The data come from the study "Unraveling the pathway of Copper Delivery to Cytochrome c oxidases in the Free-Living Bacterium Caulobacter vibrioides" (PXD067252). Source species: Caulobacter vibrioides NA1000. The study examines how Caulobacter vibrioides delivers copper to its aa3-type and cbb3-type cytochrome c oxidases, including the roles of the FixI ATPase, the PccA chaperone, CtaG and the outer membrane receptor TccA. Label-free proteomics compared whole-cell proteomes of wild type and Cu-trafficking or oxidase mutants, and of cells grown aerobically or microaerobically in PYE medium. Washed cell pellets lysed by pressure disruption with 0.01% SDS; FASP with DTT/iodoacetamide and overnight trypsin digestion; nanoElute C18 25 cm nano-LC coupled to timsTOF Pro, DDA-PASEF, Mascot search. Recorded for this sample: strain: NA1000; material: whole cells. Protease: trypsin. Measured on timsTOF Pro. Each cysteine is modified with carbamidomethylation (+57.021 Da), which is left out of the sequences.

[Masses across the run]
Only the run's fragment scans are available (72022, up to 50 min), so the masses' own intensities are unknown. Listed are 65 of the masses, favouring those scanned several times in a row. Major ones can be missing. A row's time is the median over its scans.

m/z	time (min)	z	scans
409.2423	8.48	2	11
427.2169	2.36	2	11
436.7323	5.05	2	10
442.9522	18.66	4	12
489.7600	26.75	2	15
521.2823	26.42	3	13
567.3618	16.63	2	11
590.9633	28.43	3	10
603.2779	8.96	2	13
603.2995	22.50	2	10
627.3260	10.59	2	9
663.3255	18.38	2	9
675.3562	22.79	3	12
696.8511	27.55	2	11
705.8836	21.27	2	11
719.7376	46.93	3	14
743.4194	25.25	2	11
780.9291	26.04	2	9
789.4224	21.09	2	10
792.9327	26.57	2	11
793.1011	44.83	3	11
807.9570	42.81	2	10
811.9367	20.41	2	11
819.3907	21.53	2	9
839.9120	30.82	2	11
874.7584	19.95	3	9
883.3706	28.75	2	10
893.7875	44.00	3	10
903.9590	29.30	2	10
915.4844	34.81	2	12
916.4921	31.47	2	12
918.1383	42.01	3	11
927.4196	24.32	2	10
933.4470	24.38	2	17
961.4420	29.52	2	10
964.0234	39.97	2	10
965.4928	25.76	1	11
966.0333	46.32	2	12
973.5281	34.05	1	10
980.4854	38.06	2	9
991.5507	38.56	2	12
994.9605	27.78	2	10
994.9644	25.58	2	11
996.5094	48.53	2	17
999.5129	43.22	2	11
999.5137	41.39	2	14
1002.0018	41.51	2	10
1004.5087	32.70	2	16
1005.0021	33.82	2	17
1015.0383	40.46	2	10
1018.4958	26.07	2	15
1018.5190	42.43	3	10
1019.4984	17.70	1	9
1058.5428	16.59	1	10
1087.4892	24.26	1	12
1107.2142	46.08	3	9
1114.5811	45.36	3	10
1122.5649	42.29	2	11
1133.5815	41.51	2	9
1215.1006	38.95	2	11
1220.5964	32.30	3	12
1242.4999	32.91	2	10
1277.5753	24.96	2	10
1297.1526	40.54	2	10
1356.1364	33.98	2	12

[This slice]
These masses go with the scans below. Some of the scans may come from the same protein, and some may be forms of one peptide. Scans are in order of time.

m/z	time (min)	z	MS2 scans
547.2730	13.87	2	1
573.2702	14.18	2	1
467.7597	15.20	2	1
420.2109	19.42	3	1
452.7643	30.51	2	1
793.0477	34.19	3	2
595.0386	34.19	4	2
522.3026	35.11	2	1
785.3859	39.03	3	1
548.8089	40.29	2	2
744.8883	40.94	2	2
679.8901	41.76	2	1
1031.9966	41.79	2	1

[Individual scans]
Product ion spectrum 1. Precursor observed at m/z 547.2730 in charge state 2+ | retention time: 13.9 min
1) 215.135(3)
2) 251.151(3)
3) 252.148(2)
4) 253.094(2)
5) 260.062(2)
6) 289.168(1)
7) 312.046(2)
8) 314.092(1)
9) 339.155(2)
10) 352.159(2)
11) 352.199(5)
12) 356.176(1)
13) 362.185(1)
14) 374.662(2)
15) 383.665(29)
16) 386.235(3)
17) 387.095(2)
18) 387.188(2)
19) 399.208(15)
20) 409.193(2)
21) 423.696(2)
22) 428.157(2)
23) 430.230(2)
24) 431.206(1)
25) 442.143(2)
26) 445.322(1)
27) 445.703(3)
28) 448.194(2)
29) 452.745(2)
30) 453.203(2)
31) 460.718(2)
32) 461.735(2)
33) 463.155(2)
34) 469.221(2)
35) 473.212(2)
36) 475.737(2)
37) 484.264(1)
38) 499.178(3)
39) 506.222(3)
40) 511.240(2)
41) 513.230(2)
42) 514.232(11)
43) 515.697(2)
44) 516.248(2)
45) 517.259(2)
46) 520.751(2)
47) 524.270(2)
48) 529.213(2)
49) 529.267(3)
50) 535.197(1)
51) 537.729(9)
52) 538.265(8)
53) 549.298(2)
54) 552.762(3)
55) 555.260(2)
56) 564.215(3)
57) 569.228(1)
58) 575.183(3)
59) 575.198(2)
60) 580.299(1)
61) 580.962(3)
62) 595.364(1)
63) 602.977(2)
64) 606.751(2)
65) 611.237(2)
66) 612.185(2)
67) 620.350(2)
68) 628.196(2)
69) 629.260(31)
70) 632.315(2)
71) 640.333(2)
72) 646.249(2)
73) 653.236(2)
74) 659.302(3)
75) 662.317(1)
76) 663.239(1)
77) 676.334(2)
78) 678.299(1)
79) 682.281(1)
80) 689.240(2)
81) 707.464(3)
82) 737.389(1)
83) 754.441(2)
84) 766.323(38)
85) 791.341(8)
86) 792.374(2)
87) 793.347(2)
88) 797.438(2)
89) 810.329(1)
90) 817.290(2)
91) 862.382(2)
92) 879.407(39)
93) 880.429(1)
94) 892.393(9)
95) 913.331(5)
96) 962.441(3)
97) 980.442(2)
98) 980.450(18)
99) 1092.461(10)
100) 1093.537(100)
Putative IDs: {"LTLHDDSHR": "99%"}
Fragment ions: 399.21: y3, 514.23: y4, 629.26: y5, 766.32: y6, 383.67: y6^2+, 879.41: y7, 980.45: y8, 215.14: b2, 580.30: b5, 374.66: y6-18^2+, 862.38: y7-17, 431.21: y7-18^2+, 962.44: y8-18, 538.27: precursor-18^2+, 1093.54: precursor, 251.15: int. LH

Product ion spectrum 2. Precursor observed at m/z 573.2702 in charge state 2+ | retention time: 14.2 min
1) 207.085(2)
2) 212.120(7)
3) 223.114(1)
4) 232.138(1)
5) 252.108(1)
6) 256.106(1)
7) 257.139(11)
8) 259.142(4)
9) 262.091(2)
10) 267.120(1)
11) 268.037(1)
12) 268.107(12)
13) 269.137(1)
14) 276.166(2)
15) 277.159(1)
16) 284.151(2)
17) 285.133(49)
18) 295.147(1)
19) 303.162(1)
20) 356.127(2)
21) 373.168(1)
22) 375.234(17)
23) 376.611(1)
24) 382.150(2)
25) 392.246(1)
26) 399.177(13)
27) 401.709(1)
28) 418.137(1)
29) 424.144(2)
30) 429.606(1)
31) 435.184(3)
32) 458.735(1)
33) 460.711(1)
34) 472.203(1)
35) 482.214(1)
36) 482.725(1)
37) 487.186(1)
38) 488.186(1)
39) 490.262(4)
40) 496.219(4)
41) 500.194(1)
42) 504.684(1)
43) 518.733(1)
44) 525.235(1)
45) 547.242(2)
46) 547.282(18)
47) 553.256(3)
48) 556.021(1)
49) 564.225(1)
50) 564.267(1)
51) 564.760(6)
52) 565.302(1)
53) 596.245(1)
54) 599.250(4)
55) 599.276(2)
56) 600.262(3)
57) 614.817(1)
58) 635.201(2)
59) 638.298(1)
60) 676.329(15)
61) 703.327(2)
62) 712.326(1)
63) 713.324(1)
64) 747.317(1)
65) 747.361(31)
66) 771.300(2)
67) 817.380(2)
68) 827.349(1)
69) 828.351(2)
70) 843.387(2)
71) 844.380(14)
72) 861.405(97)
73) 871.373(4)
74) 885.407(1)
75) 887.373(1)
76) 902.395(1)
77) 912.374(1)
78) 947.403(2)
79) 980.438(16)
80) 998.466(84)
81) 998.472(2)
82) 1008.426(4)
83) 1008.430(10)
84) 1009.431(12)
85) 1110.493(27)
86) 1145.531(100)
Putative IDs: {"FHNAEGDVTR": "99%"}
Fragment ions: 276.17: y2, 375.23: y3, 490.26: y4, 547.28: y5, 676.33: y6, 747.36: y7, 861.41: y8, 998.47: y9, 285.13: b2, 399.18: b3, 599.25: b5, 771.30: b7, 259.14: y2-17, 843.39: y8-18, 844.38: y8-17, 267.12: b2-18, 382.15: b3-17, 257.14: a2, 564.27: precursor-18^2+, 564.76: precursor-17^2+, 1145.53: precursor, 252.11: int. HN

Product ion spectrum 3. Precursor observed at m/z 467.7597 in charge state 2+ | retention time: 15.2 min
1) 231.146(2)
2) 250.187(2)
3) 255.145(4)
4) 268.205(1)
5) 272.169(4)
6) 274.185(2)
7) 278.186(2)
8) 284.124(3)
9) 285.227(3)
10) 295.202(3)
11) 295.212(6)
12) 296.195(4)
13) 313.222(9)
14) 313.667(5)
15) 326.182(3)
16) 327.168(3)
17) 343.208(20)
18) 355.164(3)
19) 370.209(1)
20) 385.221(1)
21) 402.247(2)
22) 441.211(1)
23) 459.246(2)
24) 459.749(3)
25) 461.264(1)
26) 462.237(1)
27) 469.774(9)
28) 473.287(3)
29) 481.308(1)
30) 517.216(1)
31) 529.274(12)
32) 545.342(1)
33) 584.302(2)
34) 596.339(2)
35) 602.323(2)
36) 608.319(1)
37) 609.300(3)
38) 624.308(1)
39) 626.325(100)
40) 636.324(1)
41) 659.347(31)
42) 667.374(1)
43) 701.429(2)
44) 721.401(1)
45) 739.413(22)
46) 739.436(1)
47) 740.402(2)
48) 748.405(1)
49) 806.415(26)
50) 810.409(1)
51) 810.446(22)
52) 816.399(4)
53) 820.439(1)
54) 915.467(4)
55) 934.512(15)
Putative IDs: {"KFGEAQVR": "99%"}
Fragment ions: 274.19: y2, 402.25: y3, 473.29: y4, 602.32: y5, 659.35: y6, 806.42: y7, 462.24: b4, 385.22: y3-17, 459.25: precursor-17^2+, 934.51: precursor

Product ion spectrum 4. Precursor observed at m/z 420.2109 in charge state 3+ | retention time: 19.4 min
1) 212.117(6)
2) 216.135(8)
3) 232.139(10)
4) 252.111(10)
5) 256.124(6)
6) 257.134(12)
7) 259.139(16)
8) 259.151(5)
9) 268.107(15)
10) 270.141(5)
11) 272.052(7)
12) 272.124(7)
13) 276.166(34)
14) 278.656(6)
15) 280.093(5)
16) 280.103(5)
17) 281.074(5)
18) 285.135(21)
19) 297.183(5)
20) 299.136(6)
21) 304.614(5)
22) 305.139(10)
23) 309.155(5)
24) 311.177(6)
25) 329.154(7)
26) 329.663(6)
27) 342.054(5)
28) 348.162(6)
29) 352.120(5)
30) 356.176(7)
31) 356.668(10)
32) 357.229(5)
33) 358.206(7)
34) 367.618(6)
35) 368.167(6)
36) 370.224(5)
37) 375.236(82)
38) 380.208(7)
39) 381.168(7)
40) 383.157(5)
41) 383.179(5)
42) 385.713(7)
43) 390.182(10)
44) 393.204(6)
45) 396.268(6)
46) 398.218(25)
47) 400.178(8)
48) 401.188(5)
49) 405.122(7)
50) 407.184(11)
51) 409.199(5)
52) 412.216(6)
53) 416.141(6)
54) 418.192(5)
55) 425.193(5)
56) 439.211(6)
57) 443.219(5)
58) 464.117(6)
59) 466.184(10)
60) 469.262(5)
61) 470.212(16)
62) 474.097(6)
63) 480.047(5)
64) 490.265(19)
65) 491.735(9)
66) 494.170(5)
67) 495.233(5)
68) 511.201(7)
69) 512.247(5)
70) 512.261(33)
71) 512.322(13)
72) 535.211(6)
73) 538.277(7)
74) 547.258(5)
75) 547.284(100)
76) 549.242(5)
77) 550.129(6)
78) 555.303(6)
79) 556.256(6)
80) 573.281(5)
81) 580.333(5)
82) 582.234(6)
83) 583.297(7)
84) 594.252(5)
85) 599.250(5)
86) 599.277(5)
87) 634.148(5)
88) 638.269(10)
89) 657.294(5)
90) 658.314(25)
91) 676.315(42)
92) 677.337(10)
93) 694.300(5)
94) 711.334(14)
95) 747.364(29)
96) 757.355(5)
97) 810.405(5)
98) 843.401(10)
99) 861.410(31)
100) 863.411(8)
Against scan 2, this peptide measures about 113.09 Da heavier. Recurring here: scan 2's y2, y3, y4, y5, y6, y7 and y8. Shifted by that mass: scan 2's b2 to 398.22 (b3 here), b3 to 512.26 (b4 here).
Putative IDs: {"LFHNAEGDVTR": "99%"}
Fragment ions: 276.17: y2, 375.24: y3, 490.27: y4, 547.28: y5, 676.32: y6, 747.36: y7, 861.41: y8, 573.28: y10^2+, 398.22: b3, 512.26: b4, 583.30: b5, 356.67: b6^2+, 259.14: y2-17, 357.23: y3-18, 358.21: y3-17, 658.31: y6-18, 329.66: y6-18^2+, 843.40: y8-18, 380.21: b3-18, 495.23: b4-17, 348.16: b6-17^2+, 370.22: a3, 555.30: a5, 252.11: int. HN, 272.12: int. GDV, 285.14: int. FH, 470.21: int. FHNA

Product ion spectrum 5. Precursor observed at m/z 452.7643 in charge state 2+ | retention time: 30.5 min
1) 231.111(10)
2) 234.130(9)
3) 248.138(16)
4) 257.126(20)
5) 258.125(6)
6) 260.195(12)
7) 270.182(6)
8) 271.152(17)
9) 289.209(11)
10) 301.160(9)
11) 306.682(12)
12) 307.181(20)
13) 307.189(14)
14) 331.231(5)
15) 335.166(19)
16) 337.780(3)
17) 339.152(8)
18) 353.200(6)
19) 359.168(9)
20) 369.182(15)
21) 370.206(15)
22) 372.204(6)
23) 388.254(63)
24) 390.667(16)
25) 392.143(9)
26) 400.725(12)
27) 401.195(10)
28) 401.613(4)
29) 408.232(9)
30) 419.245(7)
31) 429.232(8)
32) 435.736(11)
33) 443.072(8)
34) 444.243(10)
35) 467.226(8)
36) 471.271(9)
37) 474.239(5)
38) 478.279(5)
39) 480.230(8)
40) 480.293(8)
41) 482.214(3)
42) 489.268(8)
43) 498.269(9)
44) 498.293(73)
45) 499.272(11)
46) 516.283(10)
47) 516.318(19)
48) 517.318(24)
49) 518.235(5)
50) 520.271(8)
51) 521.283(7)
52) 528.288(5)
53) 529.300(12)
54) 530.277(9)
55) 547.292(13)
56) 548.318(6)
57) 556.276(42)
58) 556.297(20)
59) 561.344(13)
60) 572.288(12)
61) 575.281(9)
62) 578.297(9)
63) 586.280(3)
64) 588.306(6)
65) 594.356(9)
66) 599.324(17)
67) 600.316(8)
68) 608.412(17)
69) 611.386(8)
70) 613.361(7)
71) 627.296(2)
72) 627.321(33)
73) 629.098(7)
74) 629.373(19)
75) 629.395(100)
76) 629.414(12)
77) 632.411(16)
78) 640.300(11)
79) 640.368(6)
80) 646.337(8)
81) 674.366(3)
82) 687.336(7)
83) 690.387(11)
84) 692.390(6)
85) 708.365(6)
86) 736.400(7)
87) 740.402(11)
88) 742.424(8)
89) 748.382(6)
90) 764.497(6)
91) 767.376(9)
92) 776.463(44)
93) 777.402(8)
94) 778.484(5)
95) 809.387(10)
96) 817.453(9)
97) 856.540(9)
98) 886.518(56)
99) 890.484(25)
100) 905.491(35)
Putative IDs: {"QFLQGALK": "99%"}
Fragment ions: 260.20: y2, 331.23: y3, 388.25: y4, 629.40: y6, 776.46: y7, 258.13: b2-18, 627.32: b6-18, 740.40: b7-18, 248.14: a2, 370.21: int. LQGA

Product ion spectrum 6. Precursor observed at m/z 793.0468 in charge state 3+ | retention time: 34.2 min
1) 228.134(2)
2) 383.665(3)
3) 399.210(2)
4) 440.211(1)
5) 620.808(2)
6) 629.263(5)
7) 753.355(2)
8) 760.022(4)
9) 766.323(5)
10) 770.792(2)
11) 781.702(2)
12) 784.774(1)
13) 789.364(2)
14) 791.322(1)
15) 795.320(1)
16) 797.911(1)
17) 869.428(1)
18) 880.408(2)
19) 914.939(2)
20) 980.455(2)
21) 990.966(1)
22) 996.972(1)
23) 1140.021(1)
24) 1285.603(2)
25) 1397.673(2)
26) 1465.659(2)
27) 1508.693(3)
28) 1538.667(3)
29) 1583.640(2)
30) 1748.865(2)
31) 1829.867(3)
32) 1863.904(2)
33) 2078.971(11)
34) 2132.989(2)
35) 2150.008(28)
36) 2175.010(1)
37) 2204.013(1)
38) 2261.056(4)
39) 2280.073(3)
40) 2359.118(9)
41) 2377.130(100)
Compared with scan 1, the neutral mass is about 1283.59 Da heavier. The peaks in common include scan 1's y3, y5, y6, y6^2+ and y8. Shifted by that mass: that scan's b5 to 1863.90 (b16 here).
Putative IDs: {"VQASYYRPGDFLTLHDDSHR": "99%"}
Fragment ions: 399.21: y3, 629.26: y5, 766.32: y6, 383.67: y6^2+, 440.21: y7^2+, 980.46: y8, 620.81: y10^2+, 914.94: y15^2+, 2078.97: y17, 2150.01: y18, 760.02: y19^3+, 228.13: b2, 1748.87: b15, 1863.90: b16, 2132.99: y18-17, 2261.06: y19-17, 2377.13: precursor

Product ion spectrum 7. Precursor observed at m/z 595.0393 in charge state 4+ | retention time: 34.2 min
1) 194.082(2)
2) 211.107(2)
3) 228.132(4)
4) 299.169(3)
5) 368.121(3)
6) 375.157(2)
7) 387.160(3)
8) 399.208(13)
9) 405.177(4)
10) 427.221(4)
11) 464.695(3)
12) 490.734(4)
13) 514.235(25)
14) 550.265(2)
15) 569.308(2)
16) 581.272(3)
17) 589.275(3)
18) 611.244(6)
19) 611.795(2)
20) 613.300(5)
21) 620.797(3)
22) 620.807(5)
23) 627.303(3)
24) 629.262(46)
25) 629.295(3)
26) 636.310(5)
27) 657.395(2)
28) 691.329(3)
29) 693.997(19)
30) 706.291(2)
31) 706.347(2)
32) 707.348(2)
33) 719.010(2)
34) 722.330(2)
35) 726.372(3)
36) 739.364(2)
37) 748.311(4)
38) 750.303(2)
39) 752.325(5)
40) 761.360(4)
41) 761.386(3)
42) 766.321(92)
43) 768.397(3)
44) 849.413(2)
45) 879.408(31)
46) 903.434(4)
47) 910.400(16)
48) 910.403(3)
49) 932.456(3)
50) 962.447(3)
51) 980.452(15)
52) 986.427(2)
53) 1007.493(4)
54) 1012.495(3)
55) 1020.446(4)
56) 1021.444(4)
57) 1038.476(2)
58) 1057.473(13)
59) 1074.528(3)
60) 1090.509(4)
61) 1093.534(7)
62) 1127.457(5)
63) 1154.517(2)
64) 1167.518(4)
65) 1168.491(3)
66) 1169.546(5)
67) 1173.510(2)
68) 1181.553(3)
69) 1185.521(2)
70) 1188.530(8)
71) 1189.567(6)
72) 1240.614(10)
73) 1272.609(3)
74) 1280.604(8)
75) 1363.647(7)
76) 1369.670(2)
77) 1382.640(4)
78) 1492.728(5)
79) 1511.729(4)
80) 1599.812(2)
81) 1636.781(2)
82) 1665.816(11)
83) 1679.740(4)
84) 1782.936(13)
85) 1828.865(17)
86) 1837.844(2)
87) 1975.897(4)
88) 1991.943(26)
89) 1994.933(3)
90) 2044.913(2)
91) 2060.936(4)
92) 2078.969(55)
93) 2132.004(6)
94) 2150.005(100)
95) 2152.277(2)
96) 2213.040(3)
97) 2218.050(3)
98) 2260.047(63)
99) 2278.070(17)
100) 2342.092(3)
The same neutral mass as scan 6, in a different charge state and at about the same time. Shared peaks include that scan's b2, y3, y5, y6, y8, y10^2+, y17 and y18.
Putative IDs: {"VQASYYRPGDFLTLHDDSHR": "99%"}
Fragment ions: 399.21: y3, 514.24: y4, 629.26: y5, 766.32: y6, 879.41: y7, 980.45: y8, 490.73: y8^2+, 1093.53: y9, 1240.61: y10, 620.81: y10^2+, 1665.82: y14, 1828.87: y15, 1991.94: y16, 2078.97: y17, 2150.01: y18, 2278.07: y19, 228.13: b2, 299.17: b3, 932.46: b16^2+, 611.24: y5-18, 748.31: y6-18, 375.16: y6-17^2+, 962.45: y8-18, 611.80: y10-18^2+, 2060.94: y17-18, 2132.00: y18-18, 2260.05: y19-18, 211.11: b2-17, 368.12: int. HDD

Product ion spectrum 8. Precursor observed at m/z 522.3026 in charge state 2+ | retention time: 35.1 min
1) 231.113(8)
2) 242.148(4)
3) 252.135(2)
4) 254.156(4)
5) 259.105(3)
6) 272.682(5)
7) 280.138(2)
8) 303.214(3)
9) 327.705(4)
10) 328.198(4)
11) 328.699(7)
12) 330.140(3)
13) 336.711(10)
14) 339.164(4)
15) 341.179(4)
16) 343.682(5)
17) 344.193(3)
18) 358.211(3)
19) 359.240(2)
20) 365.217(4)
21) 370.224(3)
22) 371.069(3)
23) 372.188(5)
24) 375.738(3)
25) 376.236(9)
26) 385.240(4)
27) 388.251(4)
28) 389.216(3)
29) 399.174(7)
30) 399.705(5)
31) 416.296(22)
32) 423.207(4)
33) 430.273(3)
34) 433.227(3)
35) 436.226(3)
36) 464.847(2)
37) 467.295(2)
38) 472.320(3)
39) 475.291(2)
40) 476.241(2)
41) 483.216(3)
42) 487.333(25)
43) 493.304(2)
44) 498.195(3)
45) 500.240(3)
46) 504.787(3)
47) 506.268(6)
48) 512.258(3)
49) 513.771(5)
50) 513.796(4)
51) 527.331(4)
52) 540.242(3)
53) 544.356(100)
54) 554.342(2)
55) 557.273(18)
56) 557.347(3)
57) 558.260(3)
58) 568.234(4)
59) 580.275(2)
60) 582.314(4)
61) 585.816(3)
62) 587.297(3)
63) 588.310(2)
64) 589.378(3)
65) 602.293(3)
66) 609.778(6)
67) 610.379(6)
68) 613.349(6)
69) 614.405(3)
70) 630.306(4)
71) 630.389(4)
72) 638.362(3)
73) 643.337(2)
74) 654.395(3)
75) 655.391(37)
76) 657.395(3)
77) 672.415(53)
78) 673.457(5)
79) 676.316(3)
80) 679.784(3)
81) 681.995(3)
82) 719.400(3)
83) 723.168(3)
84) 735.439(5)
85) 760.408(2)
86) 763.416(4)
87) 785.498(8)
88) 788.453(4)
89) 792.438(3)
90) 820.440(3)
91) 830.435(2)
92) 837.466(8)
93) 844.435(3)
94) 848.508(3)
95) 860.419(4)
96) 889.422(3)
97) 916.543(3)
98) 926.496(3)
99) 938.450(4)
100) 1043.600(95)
Putative IDs: {"(pyro)-QFLQGALKR": "99%"}
Fragment ions: 303.21: y2, 416.30: y3, 487.33: y4, 544.36: y5, 272.68: y5^2+, 672.42: y6, 336.71: y6^2+, 785.50: y7, 259.11: b2, 372.19: b3, 557.27: b5, 527.33: y5-17, 655.39: y6-17, 328.20: y6-17^2+, 540.24: b5-17, 231.11: a2, 344.19: a3, 1043.60: precursor, 242.15: int. LQ, 389.22: int. FLQ

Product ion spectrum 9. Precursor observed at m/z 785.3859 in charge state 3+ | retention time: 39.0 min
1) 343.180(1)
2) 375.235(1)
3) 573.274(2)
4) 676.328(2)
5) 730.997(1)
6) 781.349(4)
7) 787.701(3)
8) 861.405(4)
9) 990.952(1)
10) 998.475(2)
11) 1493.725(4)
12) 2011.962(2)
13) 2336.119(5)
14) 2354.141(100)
Relative to scan 4, this peptide measures about 1095.53 Da heavier. The peaks in common include scan 4's y3, y6, y8 and y10^2+. Moved by the same mass: scan 4's b3 to 1493.73 (b12 here).
Putative IDs: {"WRPDWGGQLLFHNAEGDVTR": "90%"}
Fragment ions: 375.24: y3, 676.33: y6, 861.41: y8, 998.48: y9, 573.27: y10^2+, 2011.96: y18, 1493.73: b12, 781.35: b6-17, 2354.14: precursor

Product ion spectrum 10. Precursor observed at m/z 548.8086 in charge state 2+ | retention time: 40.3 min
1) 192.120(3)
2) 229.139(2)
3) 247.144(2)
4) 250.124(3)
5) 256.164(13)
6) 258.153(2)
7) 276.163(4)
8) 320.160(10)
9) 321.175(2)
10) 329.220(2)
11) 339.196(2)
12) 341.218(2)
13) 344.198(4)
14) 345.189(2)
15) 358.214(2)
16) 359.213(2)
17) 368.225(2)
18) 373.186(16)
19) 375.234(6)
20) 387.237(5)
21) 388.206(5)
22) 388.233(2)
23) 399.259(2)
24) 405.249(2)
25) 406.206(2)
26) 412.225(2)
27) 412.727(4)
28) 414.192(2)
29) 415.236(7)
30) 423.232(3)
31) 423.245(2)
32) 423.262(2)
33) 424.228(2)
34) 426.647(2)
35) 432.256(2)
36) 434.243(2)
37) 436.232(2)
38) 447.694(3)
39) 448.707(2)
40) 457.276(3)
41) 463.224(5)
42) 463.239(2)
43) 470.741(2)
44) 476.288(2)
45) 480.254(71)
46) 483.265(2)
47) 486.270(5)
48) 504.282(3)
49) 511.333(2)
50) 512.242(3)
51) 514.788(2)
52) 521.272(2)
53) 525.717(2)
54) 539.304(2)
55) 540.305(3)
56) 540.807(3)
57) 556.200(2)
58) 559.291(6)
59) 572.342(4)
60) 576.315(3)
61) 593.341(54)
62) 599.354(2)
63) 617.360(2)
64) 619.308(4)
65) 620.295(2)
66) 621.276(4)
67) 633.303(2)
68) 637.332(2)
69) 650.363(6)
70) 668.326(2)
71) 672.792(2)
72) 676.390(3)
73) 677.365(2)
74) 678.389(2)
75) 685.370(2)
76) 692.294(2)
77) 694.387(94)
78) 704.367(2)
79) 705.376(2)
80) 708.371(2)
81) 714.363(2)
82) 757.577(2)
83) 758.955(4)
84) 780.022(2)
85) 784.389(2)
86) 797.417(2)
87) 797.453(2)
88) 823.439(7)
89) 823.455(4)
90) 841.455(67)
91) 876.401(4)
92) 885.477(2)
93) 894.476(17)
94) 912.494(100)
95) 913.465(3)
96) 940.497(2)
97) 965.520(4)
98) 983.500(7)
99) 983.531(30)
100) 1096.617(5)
Putative IDs: {"LAAFTLGFTR": "99%"}
Fragment ions: 276.16: y2, 423.23: y3, 480.25: y4, 593.34: y5, 694.39: y6, 841.46: y7, 912.49: y8, 983.53: y9, 256.16: b3, 504.28: b5, 617.36: b6, 258.15: y2-18, 406.21: y3-17, 463.22: y4-17, 576.32: y5-17, 677.37: y6-17, 823.44: y7-18, 412.23: y7-18^2+, 894.48: y8-18, 965.52: y9-18, 483.27: y9-18^2+, 486.27: b5-18, 599.35: b6-18, 476.29: a5, 540.31: precursor-17^2+, 1096.62: precursor, 320.16: int. AFT, 540.81: precursor-17^2+ M+1

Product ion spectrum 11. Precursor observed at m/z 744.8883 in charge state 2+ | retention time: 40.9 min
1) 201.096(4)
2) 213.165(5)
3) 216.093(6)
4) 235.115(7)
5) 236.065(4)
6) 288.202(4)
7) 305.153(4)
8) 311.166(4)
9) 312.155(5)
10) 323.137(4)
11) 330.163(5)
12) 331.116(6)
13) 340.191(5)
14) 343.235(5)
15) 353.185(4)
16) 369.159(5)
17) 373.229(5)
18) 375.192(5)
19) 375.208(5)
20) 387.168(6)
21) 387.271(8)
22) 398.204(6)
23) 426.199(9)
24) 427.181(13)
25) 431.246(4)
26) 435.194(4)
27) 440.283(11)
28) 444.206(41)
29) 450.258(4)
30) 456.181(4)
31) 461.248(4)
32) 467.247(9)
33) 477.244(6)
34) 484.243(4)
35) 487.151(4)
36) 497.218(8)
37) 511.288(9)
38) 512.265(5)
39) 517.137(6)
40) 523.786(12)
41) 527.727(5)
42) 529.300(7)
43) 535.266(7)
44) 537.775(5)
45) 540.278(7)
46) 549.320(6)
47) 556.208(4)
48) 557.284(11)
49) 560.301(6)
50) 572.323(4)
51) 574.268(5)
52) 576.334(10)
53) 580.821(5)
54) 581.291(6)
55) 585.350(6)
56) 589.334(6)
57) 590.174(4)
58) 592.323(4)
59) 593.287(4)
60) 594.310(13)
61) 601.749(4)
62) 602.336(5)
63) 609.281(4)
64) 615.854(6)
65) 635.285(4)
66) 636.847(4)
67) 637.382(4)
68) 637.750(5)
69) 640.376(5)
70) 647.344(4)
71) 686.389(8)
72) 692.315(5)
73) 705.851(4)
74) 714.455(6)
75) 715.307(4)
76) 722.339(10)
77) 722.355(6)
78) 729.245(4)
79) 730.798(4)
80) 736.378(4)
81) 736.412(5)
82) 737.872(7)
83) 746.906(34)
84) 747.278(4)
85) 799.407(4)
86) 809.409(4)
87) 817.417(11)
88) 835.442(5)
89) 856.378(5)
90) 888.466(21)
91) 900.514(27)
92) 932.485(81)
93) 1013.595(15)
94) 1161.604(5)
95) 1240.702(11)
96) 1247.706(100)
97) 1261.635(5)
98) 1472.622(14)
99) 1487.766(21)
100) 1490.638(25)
Putative IDs: {"INTDLPIEAFAER": "99%"}
Fragment ions: 375.19: y3, 722.36: y6, 835.44: y7, 932.49: y8, 1261.64: y11, 444.21: b4, 557.28: b5, 817.42: y7-18, 311.17: b3-18, 312.16: b3-17, 426.20: b4-18, 427.18: b4-17, 736.38: precursor-17^2+, 330.16: int. TDL
Looks chimeric with: LEPHIGEVLDVLR/2 at m/z 745.42, with 288.20: y2, 387.27: y3, 477.24: b4, 647.34: b6, 900.51: y8, 1013.60: y9, 1247.71: y11

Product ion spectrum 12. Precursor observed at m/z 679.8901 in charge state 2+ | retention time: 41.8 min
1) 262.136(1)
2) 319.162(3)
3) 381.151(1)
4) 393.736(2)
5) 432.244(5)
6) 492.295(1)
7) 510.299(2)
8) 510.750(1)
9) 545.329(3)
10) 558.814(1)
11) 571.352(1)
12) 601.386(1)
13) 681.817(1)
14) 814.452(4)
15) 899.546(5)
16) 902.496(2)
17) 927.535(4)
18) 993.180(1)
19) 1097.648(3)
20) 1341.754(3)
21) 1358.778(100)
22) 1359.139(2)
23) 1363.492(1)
Putative IDs: {"RLSLTGWLLGDK": "90%"}
Fragment ions: 262.14: y2, 319.16: y3, 432.24: y4, 545.33: y5, 571.35: b5, 814.45: b7, 927.54: b8, 1097.65: b10, 899.55: a8, 1358.78: precursor

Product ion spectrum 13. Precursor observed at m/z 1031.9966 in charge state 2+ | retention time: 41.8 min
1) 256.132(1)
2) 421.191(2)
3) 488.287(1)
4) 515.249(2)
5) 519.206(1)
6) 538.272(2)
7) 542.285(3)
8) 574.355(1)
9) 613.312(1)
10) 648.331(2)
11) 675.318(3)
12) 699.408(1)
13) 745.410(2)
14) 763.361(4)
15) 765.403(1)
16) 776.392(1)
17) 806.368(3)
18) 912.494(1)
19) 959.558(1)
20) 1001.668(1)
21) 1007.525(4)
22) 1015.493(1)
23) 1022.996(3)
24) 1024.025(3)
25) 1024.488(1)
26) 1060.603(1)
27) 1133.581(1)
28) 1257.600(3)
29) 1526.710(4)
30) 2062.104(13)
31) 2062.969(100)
Putative IDs: {"GFSFVHMSYALQDEYLR": "90%"}
Fragment ions: 1007.53: y8, 1257.60: y10, 763.36: y12^2+, 538.27: b5, 675.32: b6, 806.37: b7, 421.19: b4-18, 1023.00: precursor-18^2+, 2062.97: precursor

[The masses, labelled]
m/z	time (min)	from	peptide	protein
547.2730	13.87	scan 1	LTLHDDSHR	Prolyl 4-hydroxylase, alpha subunit (A0A0H3CBT9)
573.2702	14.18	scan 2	FHNAEGDVTR	Prolyl 4-hydroxylase, alpha subunit (A0A0H3CBT9)
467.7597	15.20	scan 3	KFGEAQVR	Prolyl 4-hydroxylase, alpha subunit (A0A0H3CBT9)
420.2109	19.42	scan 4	LFHNAEGDVTR	Prolyl 4-hydroxylase, alpha subunit (A0A0H3CBT9)
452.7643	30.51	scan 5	QFLQGALK	Prolyl 4-hydroxylase, alpha subunit (A0A0H3CBT9)
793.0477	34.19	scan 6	VQASYYRPGDFLTLHDDSHR	Prolyl 4-hydroxylase, alpha subunit (A0A0H3CBT9)
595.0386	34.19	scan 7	VQASYYRPGDFLTLHDDSHR	Prolyl 4-hydroxylase, alpha subunit (A0A0H3CBT9)
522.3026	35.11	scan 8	(pyro)-QFLQGALKR	Prolyl 4-hydroxylase, alpha subunit (A0A0H3CBT9)
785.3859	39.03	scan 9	WRPDWGGQLLFHNAEGDVTR	Prolyl 4-hydroxylase, alpha subunit (A0A0H3CBT9)
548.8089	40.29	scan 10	LAAFTLGFTR	Prolyl 4-hydroxylase, alpha subunit (A0A0H3CBT9)
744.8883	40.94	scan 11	INTDLPIEAFAER	Prolyl 4-hydroxylase, alpha subunit (A0A0H3CBT9)
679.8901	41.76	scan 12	RLSLTGWLLGDK	Prolyl 4-hydroxylase, alpha subunit (A0A0H3CBT9)
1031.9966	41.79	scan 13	GFSFVHMSYALQDEYLR	Prolyl 4-hydroxylase, alpha subunit (A0A0H3CBT9)

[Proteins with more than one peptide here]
- Scans 1, 2, 3, 4, 5, 6, 7, 8, 9, 10, 11, 12 and 13: 12 peptides of Prolyl 4-hydroxylase, alpha subunit (CCNA_02912, A0A0H3CBT9). These scans cover residues 9-21, 72-88, 92-108, 144-163, 168-177, 179-198 and 229-240 of its 243 residues.